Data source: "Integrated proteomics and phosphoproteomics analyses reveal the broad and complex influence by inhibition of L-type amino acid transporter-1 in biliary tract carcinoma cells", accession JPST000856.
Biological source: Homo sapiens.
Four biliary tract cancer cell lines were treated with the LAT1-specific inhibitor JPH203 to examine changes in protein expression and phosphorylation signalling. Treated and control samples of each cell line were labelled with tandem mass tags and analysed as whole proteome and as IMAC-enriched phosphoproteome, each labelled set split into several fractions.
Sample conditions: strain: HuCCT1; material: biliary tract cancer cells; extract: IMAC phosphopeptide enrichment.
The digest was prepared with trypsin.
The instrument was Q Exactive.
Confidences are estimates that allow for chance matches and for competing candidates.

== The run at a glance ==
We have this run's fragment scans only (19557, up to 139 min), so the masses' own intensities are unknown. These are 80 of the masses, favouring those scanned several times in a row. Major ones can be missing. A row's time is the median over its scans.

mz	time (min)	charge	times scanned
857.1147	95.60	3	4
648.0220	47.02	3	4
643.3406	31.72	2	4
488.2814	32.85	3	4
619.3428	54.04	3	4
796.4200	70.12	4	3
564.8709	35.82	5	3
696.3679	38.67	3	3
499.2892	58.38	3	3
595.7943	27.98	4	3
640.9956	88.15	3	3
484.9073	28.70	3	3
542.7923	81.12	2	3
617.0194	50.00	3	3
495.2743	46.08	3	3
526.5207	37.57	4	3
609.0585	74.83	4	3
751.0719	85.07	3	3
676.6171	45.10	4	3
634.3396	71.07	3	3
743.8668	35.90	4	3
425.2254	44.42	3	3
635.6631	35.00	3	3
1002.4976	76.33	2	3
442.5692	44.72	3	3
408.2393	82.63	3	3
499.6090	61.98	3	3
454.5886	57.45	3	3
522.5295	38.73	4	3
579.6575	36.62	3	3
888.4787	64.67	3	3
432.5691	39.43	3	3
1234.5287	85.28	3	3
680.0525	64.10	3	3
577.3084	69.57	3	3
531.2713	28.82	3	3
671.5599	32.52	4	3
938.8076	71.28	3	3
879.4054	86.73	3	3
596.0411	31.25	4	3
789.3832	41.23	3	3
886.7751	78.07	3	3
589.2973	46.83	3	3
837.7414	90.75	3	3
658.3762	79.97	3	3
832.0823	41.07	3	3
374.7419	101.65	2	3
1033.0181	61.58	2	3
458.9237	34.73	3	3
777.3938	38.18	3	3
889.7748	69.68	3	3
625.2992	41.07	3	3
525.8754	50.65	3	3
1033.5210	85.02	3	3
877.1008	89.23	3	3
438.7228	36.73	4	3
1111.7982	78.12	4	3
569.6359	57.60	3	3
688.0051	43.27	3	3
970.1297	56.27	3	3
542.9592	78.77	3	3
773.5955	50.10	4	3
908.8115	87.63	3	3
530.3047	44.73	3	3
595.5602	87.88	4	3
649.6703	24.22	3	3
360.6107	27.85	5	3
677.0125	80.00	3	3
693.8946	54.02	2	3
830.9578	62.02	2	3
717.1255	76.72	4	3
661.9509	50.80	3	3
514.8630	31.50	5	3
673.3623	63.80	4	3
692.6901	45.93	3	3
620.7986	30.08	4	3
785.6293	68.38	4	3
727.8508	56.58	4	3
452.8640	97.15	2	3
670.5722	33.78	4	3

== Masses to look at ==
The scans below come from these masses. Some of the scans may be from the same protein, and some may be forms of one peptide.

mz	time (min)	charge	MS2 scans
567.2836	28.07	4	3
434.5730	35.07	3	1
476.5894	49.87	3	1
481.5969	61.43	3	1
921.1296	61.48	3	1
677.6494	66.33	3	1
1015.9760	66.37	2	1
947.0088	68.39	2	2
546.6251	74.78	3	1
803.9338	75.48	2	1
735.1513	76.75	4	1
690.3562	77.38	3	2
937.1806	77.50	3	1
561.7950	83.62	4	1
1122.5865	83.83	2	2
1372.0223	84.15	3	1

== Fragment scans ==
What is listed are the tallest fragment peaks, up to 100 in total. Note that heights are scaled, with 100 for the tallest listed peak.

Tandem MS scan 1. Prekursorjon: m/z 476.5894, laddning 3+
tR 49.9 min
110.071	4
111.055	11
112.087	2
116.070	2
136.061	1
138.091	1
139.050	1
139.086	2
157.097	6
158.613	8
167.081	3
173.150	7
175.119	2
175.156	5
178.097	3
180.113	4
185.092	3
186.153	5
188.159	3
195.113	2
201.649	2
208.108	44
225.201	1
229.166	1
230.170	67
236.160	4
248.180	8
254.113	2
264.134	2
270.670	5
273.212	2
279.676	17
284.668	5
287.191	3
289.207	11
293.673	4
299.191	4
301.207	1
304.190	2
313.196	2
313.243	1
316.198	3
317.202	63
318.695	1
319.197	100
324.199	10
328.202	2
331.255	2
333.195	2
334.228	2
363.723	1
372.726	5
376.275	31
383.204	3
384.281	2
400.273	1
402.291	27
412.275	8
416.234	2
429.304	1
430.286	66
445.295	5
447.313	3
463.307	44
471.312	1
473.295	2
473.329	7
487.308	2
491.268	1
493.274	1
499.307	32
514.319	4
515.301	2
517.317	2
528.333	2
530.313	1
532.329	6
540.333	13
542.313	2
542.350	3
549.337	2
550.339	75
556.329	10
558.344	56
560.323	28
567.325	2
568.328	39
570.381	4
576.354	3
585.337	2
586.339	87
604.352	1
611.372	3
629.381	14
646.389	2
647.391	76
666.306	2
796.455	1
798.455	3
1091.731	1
Best candidate: [TMT6plex]-SLSS[Phospho]PPSSK[TMT6plex]
Assignment confidence: probable
Runners-up: n/a
Peak identities:
586.339: b4-H3PO4
647.391: y4
550.339: y3
230.170: intact tag
430.286: b2
317.202: b1
463.307: y2
499.307: b3-H2O
376.275: y1
402.291: a2
629.381: y4-H2O
289.207: a1
324.199: y4++
412.275: b2-H2O
157.097: int PS-CO
532.329: y3-H2O
372.726: y5++
445.295: y2-H2O
185.092: int PS
167.081: int PS-H2O
517.317: b3
195.113: int PP
666.306: b4-H2O
363.723: y5-H2O++

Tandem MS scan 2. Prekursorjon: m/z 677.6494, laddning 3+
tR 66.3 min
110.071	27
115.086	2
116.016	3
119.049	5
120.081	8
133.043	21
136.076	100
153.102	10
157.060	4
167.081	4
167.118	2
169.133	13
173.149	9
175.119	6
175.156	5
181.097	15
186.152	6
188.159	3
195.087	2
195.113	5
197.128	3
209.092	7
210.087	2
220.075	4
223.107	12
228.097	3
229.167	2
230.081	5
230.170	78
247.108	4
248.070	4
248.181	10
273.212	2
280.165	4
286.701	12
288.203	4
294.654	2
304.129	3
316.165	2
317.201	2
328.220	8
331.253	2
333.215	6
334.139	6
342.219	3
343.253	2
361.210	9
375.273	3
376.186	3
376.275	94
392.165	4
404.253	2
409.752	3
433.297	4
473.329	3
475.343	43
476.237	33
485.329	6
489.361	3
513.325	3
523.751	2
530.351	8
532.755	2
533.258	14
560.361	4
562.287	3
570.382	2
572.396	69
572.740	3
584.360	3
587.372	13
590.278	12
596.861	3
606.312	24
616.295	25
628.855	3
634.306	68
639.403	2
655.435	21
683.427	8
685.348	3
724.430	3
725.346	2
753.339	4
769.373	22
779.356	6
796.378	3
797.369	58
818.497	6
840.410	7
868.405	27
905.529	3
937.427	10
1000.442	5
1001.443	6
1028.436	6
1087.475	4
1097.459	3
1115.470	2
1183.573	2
Best candidate: [TMT6plex]-MDGTYAC[Carbamidomethyl]SYT[Phospho]PVK[TMT6plex]
Assignment confidence: confident
Runners-up: n/a
Peak identities:
136.076: immonium Y
376.275: y1
230.170: intact tag
572.396: y3
634.306: b4
797.369: b5
475.343: y2
476.237: b2
868.405: b6
616.295: b4-H2O
606.312: a4
769.373: a5
133.043: immonium C(cam)
655.435: y4-H3PO4
533.258: b3
169.133: int PV-CO
286.701: y3++
361.210: b1
328.220: y4-H3PO4++
840.410: a6
1001.443: a7 M+1
1028.436: b7
779.356: b5-H2O
818.497: y5-H3PO4
333.215: a1
1000.442: a7
220.075: int C[Carbamidomethyl]S-CO
248.070: int C[Carbamidomethyl]S
1087.475: a8
1097.459: b8-H2O
905.529: y6-H3PO4
409.752: y5-H3PO4++
197.128: int PV
1115.470: b8

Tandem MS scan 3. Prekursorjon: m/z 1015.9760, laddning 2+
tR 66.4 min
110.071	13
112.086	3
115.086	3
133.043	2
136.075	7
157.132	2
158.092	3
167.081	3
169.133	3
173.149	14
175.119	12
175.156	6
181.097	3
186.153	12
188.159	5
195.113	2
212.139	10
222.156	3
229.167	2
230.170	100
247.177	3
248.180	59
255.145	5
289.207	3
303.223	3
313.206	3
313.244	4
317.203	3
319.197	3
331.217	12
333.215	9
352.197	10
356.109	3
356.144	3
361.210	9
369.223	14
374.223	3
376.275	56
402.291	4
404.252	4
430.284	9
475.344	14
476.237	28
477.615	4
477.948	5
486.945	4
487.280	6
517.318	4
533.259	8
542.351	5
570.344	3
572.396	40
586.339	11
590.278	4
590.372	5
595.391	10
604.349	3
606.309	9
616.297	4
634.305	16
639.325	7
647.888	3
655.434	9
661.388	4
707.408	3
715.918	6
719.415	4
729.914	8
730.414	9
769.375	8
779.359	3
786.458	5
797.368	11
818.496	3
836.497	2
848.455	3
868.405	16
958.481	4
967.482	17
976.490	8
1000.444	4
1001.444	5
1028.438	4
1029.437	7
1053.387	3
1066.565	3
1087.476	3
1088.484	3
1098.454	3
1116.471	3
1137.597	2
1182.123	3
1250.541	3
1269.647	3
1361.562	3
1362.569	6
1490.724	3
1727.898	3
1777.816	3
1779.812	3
Same neutral mass as scan 2, at another charge and at about the same time. Recurring here: scan 2's b3, b4, b5, b6, b7, y1, y2 and y3.
Best candidate: [TMT6plex]-MDGTYAC[Carbamidomethyl]SYT[Phospho]PVK[TMT6plex]
Assignment confidence: likely
Runners-up: [TMT6plex]-MDGTYAC[Carbamidomethyl]S[Phospho]YTPVK[TMT6plex] - unlikely
The site of the modification is ambiguous.
Peak identities (best match):
230.170: intact tag
376.275: y1
572.396: y3
476.237: b2
634.305: b4
868.405: b6
475.344: y2
797.368: b5
361.210: b1
333.215: a1
655.434: y4-H3PO4
606.309: a4
533.259: b3
769.375: a5
136.075: immonium Y
1001.444: a7 M+1
1028.438: b7
1000.444: a7
616.297: b4-H2O
1361.562: b10-H3PO4
779.359: b5-H2O
818.496: y5-H3PO4
133.043: immonium C(cam)

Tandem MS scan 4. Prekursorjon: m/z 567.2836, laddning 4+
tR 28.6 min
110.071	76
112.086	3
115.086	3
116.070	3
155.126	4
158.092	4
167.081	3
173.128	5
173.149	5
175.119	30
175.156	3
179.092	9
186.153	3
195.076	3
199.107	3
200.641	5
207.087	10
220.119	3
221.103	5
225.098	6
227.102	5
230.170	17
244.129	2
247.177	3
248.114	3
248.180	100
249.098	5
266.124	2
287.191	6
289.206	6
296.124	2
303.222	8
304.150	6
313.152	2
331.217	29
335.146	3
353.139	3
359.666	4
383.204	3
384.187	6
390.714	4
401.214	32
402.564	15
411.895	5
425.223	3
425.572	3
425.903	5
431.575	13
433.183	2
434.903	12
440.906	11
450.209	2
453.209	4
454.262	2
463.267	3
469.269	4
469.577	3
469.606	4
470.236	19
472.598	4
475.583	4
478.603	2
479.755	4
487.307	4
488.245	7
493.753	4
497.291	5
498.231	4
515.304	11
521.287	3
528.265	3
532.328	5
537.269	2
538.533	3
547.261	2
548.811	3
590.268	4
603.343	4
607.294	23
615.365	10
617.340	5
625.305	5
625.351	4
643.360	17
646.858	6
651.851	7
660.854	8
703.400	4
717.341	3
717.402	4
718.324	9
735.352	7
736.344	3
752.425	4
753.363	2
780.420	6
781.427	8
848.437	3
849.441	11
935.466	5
Best candidate: [TMT6plex]-EEYQTAYRFLEEM[Oxidation]RR
Assignment confidence: probable
Runners-up: n/a
Peak identities:
175.119: y1
331.217: y2
607.294: y4
470.236: b2-H2O
230.170: intact tag
849.441: y6
718.324: y5-H2O
304.150: y4++
158.092: y1-NH3
359.666: y5-H2O++
590.268: y4-NH3
736.344: y5
112.086: immonium R-NH3
425.223: y6++

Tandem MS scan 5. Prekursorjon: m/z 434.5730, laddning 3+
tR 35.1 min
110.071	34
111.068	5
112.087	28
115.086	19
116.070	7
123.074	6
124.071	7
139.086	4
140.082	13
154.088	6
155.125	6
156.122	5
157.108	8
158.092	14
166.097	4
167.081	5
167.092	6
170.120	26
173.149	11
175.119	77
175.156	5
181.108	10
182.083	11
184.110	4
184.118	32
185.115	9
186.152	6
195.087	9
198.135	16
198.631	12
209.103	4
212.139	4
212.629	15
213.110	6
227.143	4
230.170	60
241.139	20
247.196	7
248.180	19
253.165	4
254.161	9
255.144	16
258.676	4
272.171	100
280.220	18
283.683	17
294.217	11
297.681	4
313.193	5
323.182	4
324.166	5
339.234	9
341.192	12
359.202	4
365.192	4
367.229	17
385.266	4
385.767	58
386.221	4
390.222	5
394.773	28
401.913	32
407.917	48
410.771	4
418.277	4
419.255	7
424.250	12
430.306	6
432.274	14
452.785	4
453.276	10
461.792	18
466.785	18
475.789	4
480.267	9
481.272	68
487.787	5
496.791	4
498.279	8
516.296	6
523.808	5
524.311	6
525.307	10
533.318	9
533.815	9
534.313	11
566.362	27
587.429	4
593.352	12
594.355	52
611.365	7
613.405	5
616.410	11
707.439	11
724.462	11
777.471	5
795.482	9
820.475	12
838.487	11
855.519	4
Best candidate: [TMT6plex]-HGGLIRS[Phospho]PR
Assignment confidence: confident
Runners-up: n/a
Peak identities:
272.171: y2
175.119: y1
481.272: b3
230.170: intact tag
594.355: b4
110.071: immonium H
401.913: parent-H3PO4+++
184.118: b1++
112.087: immonium R-NH3
566.362: a4
241.139: b3++
466.785: b7-H3PO4++
367.229: b1
255.144: y2-NH3
212.629: b2++
432.274: b6++
158.092: y1-NH3
341.192: y3-H3PO4
424.250: b2
707.439: b5
453.276: a3
339.234: a1
254.161: y2-H2O
157.108: y1-H2O
419.255: y8-H3PO4++
297.681: b4++

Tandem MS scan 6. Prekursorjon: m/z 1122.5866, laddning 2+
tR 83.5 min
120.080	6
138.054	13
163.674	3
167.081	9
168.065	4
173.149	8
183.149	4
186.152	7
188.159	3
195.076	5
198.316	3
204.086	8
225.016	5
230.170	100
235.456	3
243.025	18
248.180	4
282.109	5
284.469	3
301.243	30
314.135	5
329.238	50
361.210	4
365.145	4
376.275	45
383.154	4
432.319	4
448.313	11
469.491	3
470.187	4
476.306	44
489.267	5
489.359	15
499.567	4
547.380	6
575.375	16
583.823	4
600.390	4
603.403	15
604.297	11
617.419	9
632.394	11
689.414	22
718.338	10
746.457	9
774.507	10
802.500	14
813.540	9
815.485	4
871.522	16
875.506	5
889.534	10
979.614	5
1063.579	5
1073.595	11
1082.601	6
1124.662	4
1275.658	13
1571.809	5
Best candidate: [TMT6plex]-VFVGGLS[Phospho]PDTSEEQIK[TMT6plex]
Assignment confidence: confident
Runners-up: n/a
Peak identities:
230.170: intact tag
329.238: b1
376.275: y1
476.306: b2
301.243: a1
689.414: b5
575.375: b3
871.522: b7-H3PO4
489.359: y2
802.500: b6
1275.658: y9
448.313: a2
1073.595: parent-H3PO4++
632.394: b4
774.507: a6
746.457: y4
617.419: y3
547.380: a3
120.080: immonium F
1063.579: y7
1571.809: y13-H3PO4
875.506: y5
314.135: int PDT
600.390: y3-NH3

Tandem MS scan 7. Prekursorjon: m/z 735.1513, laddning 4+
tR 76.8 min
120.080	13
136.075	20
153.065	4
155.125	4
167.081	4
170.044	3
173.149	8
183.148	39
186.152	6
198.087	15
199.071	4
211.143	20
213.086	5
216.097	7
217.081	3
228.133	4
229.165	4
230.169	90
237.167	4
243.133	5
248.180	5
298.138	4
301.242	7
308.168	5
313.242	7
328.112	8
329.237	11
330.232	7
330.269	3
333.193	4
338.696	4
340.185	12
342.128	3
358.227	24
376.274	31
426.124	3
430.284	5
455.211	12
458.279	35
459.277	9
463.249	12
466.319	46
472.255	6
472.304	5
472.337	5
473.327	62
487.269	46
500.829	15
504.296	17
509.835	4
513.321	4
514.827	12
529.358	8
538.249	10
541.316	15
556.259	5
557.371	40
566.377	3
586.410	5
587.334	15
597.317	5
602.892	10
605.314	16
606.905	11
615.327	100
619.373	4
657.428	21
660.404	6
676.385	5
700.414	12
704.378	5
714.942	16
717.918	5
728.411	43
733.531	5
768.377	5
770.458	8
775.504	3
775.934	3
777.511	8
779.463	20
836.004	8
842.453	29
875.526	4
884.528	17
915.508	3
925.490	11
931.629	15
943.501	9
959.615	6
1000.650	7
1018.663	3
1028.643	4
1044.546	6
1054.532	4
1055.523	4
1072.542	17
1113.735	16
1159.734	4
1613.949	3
Best candidate: [TMT6plex]-QEQINTEPLEDTVLS[Phospho]PTK[TMT6plex]K[TMT6plex]
Assignment confidence: confident
Runners-up: n/a
Peak identities:
615.327: b3
230.169: intact tag
466.319: y4++
487.269: b2
728.411: b4
557.371: y6-H3PO4++
183.148: int PL-CO
376.274: y1
842.453: b5
358.227: b1
657.428: y8-H3PO4++
779.463: y10-H3PO4++
211.143: int PL
1072.542: b7
884.528: y12-H3PO4++
1113.735: y6-H3PO4
714.942: y9-H3PO4++
198.087: int NT-H2O
587.334: a3
500.829: y5-H3PO4++
931.629: y4
455.211: int PLED
340.185: int EPL
700.414: a4
606.905: y7-H3PO4++
925.490: b6-H2O
943.501: b6
459.277: a2
836.004: y11-H3PO4++
216.097: int NT
1000.650: y5-H3PO4
330.232: a1
1044.546: a7
733.531: y2
597.317: b3-H2O
556.259: int PLEDT
243.133: int LE
199.071: int DT-H2O
228.133: int IN
1055.523: b7-NH3
1054.532: b7-H2O
915.508: a6
217.081: int DT

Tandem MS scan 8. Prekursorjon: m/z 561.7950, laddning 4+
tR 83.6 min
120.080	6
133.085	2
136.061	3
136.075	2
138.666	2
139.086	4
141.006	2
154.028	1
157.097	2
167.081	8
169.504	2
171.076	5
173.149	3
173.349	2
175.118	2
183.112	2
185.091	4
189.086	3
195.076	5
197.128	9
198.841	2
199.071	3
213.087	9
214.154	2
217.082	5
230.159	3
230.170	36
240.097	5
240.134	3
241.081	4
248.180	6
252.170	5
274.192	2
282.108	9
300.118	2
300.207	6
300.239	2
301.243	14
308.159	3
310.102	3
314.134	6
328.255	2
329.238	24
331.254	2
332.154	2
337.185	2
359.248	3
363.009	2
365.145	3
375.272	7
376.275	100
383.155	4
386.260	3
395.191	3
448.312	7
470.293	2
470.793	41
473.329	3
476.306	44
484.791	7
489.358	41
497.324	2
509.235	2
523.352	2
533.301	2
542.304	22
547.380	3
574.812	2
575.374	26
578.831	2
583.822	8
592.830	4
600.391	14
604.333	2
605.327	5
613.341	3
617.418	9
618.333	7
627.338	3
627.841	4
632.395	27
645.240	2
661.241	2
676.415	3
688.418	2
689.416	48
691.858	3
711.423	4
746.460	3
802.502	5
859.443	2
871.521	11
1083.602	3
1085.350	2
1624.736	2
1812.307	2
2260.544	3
The same neutral mass as scan 6, at another charge and at about the same time. Shared peaks include scan 6's b3, b4, b5, b6, y1, y2, y3 and y4.
Best candidate: [TMT6plex]-VFVGGLS[Phospho]PDTSEEQIK[TMT6plex]
Assignment confidence: confident
Runners-up: n/a
Peak identities:
376.275: y1
689.416: b5
476.306: b2
489.358: y2
230.170: intact tag
632.395: b4
575.374: b3
329.238: b1
301.243: a1
600.391: y3-NH3
871.521: b7-H3PO4
617.418: y3
213.087: int PD
448.312: a2
120.080: immonium F
314.134: int PDT
217.082: int DT
802.502: b6
171.076: int TS-H2O
185.091: int PD-CO
1083.602: b9-H3PO4
547.380: a3
199.071: int DT-H2O
359.248: y1-NH3
746.460: y4
189.086: int TS
157.097: int VG

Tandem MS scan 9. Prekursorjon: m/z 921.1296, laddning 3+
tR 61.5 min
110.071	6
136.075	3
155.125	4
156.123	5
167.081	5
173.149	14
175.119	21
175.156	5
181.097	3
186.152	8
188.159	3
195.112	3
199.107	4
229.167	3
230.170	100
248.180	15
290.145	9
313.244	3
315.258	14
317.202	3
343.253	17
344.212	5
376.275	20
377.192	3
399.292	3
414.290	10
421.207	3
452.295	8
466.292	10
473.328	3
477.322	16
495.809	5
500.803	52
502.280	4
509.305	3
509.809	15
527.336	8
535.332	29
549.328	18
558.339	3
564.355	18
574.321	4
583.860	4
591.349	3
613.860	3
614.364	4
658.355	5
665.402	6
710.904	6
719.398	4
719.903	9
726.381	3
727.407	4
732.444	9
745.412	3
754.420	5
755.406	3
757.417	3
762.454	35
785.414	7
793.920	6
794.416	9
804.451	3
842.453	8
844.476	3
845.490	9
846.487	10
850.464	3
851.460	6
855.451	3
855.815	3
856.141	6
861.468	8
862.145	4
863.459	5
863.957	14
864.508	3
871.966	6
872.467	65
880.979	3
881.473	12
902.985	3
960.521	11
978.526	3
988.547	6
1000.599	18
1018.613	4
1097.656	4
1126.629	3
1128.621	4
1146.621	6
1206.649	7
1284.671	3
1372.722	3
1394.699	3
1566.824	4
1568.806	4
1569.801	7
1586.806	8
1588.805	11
Best candidate: no peptide assigned

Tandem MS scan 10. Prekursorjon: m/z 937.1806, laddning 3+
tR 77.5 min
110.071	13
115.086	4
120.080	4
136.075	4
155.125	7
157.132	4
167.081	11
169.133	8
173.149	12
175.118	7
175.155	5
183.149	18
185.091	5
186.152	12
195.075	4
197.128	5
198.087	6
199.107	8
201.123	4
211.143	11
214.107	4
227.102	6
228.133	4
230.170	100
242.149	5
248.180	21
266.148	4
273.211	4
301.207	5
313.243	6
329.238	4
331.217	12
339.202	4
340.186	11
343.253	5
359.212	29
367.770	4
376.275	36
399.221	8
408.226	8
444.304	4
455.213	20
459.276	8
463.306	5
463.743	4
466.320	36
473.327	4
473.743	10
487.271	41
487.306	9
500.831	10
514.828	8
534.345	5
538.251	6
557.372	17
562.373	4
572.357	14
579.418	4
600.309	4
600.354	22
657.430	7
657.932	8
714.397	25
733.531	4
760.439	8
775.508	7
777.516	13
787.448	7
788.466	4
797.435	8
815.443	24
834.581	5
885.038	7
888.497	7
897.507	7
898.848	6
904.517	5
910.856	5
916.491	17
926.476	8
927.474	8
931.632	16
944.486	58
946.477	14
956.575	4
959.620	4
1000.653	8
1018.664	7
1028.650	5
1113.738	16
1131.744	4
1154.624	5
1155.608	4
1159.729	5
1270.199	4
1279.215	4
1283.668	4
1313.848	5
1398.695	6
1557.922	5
Relative to scan 7, the neutral mass is about 128.06 Da lighter. Shared peaks include that scan's y1, y2, y4 and y4++. Shifted by that mass: scan 7's b2 to 359.212 (b1 here), b3 to 487.271 (b2 here), b4 to 600.354 (b3 here), b5 to 714.397 (b4 here), b6 to 815.443 (b5 here).
Best candidate: [TMT6plex]-EQINTEPLEDTVLS[Phospho]PTK[TMT6plex]K[TMT6plex]
Assignment confidence: confident
Runners-up: n/a
Peak identities:
230.170: intact tag
944.486: b6
487.271: b2
466.320: y4++
376.275: y1
359.212: b1
714.397: b4
815.443: b5
600.354: b3
455.213: int PLED
183.149: int PL-CO
916.491: a6
557.372: y6-H3PO4++
1113.738: y6-H3PO4
931.632: y4
572.357: a3
331.217: a1
340.186: int EPL
211.143: int PL
500.831: y5-H3PO4++
459.276: a2
927.474: b6-H2O M+1
926.476: b6-H2O
1000.653: y5-H3PO4
199.107: int PT
797.435: b5-H2O
657.932: y8-H3PO4++ M+1
657.430: y8-H3PO4++
787.448: a5
1398.695: b10
227.102: int EP
834.581: y3
904.517: parent-H3PO4+++
242.149: int QI
1557.922: y10-H3PO4
1154.624: b8
1313.848: y8-H3PO4
228.133: int IN
201.123: int TV
1283.668: b9
733.531: y2

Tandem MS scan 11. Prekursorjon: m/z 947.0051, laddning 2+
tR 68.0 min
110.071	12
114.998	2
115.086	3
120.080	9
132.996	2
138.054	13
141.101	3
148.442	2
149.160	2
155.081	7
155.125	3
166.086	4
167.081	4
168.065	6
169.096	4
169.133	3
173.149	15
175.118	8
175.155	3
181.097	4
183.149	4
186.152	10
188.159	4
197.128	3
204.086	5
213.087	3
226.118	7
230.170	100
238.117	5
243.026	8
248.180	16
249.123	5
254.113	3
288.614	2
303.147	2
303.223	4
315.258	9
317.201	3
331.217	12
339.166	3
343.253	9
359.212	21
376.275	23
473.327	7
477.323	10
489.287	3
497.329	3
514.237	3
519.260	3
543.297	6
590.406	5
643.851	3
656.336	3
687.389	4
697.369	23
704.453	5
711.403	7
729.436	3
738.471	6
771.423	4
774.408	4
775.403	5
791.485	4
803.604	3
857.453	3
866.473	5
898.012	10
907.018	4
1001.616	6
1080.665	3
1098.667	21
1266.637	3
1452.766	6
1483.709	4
Best candidate: [TMT6plex]-EPSAT[Phospho]PPISNLTK[TMT6plex]
Assignment confidence: probable
Runners-up: n/a
Peak identities:
230.170: intact tag
376.275: y1
697.369: b5-H3PO4
1098.667: y8
359.212: b1
331.217: a1
477.323: y2
898.012: parent-H3PO4++
543.297: b3
1001.616: y7
590.406: y3
704.453: y4
791.485: y5
1080.665: y8-H2O

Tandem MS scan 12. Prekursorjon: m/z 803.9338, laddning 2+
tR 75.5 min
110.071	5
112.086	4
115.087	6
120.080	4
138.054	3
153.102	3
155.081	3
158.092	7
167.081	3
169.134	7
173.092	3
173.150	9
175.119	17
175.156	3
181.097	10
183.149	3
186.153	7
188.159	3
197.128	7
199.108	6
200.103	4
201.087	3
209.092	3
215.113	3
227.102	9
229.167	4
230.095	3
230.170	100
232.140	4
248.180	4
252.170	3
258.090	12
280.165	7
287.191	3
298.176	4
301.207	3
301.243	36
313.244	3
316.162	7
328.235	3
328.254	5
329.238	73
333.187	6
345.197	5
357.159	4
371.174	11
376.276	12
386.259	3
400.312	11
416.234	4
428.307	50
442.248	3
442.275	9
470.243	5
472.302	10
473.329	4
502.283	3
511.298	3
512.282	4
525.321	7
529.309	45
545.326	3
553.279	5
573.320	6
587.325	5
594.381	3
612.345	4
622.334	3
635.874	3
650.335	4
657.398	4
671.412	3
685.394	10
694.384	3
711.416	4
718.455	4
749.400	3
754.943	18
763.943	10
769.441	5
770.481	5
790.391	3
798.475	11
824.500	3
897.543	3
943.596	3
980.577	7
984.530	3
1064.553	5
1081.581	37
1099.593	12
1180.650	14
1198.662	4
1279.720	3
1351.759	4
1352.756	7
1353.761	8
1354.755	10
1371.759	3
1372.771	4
Best candidate: [TMT6plex]-VVPC[Carbamidomethyl]LVT[Phospho]PVTGR
Assignment confidence: confident
Runners-up: n/a
Peak identities:
230.170: intact tag
329.238: b1
428.307: b2
529.309: y5
1081.581: y10-H3PO4
301.243: a1
754.943: parent-H3PO4++
175.119: y1
1180.650: y11-H3PO4
258.090: int PC[Carbamidomethyl]
400.312: a2
371.174: int PC[Carbamidomethyl]L
798.475: b5
685.394: b4
169.134: int VP-CO
158.092: y1-NH3
980.577: b7-H3PO4
197.128: int VP
316.162: y3-NH3
280.165: int PVT-H2O
333.187: y3
470.243: int VPC[Carbamidomethyl]L
770.481: a5
612.345: y6-H3PO4
711.416: y7-H3PO4
112.086: immonium R-NH3
232.140: y2
357.159: int VPC[Carbamidomethyl]
298.176: int PVT
512.282: y5-NH3
657.398: a4
215.113: y2-NH3
824.500: y8-H3PO4
230.095: int PC[Carbamidomethyl]-CO
984.530: y9-H3PO4
511.298: y5-H2O
897.543: b6

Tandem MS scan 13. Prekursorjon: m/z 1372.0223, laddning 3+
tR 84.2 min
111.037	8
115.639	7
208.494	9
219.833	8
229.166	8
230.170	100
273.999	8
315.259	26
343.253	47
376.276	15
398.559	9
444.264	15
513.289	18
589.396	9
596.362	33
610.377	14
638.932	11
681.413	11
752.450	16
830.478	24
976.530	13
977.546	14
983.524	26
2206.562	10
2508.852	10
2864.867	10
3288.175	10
Best candidate: none found

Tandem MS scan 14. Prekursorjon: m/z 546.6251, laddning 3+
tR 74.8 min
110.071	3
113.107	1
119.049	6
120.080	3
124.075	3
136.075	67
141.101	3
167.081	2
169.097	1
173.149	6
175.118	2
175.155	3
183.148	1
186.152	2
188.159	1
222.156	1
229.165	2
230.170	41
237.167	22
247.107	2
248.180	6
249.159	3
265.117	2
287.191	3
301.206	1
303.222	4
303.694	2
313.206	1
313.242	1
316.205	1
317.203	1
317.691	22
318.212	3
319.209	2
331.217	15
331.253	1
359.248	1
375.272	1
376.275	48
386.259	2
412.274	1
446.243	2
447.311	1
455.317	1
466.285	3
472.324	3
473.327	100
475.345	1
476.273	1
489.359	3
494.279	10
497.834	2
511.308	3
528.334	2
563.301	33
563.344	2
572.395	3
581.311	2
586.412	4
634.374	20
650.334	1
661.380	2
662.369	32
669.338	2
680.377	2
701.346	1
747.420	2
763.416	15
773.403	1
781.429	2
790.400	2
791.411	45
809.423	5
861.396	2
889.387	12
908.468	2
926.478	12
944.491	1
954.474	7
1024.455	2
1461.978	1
Best candidate: [TMT6plex]-TYS[Phospho]VEYLPK[TMT6plex]
Assignment confidence: probable
Runners-up: n/a
Peak identities:
473.327: y2
136.075: immonium Y
376.275: y1
791.411: b5-H3PO4
230.170: intact tag
563.301: b3-H3PO4
662.369: b4-H3PO4
237.167: y2++
331.217: b1
889.387: b5
494.279: b2
954.474: b6-H3PO4
303.222: a1
586.412: y3
466.285: a2
861.396: a5
476.273: b2-H2O
359.248: y1-NH3
455.317: y2-H2O

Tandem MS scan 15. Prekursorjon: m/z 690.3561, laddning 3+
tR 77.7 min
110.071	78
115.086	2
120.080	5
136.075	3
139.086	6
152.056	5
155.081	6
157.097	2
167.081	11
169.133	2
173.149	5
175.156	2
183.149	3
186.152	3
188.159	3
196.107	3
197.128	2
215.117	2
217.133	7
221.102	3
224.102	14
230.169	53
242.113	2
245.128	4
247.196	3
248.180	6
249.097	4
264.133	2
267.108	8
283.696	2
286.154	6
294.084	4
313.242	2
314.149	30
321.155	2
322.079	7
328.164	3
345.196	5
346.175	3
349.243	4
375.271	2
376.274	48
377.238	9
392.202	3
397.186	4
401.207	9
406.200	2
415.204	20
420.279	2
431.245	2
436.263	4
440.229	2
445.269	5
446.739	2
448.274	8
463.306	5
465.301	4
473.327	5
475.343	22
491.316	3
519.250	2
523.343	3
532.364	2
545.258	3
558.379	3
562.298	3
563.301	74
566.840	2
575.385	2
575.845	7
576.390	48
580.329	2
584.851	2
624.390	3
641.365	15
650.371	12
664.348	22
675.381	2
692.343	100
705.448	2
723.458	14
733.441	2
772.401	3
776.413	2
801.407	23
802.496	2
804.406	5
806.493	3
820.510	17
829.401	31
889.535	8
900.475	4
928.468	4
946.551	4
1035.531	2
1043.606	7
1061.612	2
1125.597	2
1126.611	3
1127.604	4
Best candidate: [TMT6plex]-FADEHVPGS[Phospho]PFTVK[TMT6plex]
Assignment confidence: confident
Runners-up: n/a
Peak identities:
692.343: b4
110.071: immonium H
563.301: b3
230.169: intact tag
576.390: y3
376.274: y1
829.401: b5
801.407: a5
475.343: y2
664.348: a4
415.204: b5++
820.510: y5
723.458: y4
377.238: b1
267.108: int EH
889.535: y6-H3PO4
448.274: b2
322.079: int PGS[Phospho]
1043.606: y8-H3PO4
217.133: int PF-CO
155.081: int PG
445.269: y6-H3PO4++
120.080: immonium F
928.468: b6
249.097: int EH-H2O
946.551: y7-H3PO4
900.475: a6
349.243: a1
245.128: int PF
328.164: int PFT-H2O
346.175: int PFT
558.379: y3-H2O
705.448: y4-H2O
197.128: int VP
802.496: y5-H2O
169.133: int VP-CO
420.279: a2
406.200: b5-H2O++

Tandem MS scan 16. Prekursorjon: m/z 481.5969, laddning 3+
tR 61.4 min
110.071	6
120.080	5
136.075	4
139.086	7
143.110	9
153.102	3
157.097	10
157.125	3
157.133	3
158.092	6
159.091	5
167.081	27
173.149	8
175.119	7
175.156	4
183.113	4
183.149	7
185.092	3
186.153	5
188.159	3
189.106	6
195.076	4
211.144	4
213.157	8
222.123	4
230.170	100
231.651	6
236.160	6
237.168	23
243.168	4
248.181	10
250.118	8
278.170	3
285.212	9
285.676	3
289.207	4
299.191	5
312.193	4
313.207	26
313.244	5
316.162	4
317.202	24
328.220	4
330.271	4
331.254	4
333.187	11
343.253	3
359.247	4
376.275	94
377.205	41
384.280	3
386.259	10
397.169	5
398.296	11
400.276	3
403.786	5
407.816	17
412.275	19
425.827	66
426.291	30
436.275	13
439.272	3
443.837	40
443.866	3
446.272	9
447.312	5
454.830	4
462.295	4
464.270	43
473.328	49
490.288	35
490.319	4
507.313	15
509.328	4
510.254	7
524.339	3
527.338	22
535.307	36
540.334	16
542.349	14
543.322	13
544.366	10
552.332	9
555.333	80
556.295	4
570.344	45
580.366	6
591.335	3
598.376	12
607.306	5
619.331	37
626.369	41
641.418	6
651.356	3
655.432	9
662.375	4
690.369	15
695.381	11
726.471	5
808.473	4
Best candidate: [TMT6plex]-M[Oxidation]ALET[Phospho]VPK[TMT6plex]
Assignment confidence: probable
Runners-up: n/a
Peak identities:
230.170: intact tag
376.275: y1
473.328: y2
626.369: b4-CH4SO
377.205: b1
237.168: y2++
690.369: b4
655.432: y4-H3PO4
328.220: y4-H3PO4++
662.375: a4
359.247: y1-NH3

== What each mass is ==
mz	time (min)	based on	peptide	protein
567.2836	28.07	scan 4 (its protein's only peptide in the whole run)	[TMT6plex]-EEYQTAYRFLEEM[Oxidation]RR	IFT140 (rests on one peptide)
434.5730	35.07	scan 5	[TMT6plex]-HGGLIRS[Phospho]PR	U2AF2
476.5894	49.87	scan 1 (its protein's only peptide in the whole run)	[TMT6plex]-SLSS[Phospho]PPSSK[TMT6plex]	NFIB (rests on one peptide)
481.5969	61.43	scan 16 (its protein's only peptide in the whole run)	[TMT6plex]-M[Oxidation]ALET[Phospho]VPK[TMT6plex]	SUPT4H1 (rests on one peptide)
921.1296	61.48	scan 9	unknown	-
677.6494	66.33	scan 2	[TMT6plex]-MDGTYAC[Carbamidomethyl]SYT[Phospho]PVK[TMT6plex]	FLNB
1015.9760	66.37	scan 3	[TMT6plex]-MDGTYAC[Carbamidomethyl]SYT[Phospho]PVK[TMT6plex] (site uncertain)	FLNB
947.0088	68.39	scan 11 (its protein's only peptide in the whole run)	[TMT6plex]-EPSAT[Phospho]PPISNLTK[TMT6plex]	CLIP1 (rests on one peptide)
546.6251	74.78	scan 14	[TMT6plex]-TYS[Phospho]VEYLPK[TMT6plex]	FLNB
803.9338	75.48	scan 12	[TMT6plex]-VVPC[Carbamidomethyl]LVT[Phospho]PVTGR	FLNB
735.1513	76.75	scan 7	[TMT6plex]-QEQINTEPLEDTVLS[Phospho]PTK[TMT6plex]K[TMT6plex]	POLR1G
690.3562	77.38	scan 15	[TMT6plex]-FADEHVPGS[Phospho]PFTVK[TMT6plex]	FLNB
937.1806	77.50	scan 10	[TMT6plex]-EQINTEPLEDTVLS[Phospho]PTK[TMT6plex]K[TMT6plex]	POLR1G
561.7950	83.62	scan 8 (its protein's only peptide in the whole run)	[TMT6plex]-VFVGGLS[Phospho]PDTSEEQIK[TMT6plex]	HNRNPDL (rests on one peptide)
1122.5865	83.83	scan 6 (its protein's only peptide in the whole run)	[TMT6plex]-VFVGGLS[Phospho]PDTSEEQIK[TMT6plex]	HNRNPDL (rests on one peptide)
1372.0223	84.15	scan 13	unknown	-

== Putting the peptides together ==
- Scans 2, 3, 12, 14 and 15: 4 peptides of Filamin-B (FLNB, O75369). These scans cover residues 314-322, 700-712, 988-999 and 2075-2088 of its 2602 residues.
- Scans 7 and 10: 2 peptides of DNA-directed RNA polymerase I subunit RPA34 (POLR1G, O15446). These scans cover residues 271-289 of its 510 residues.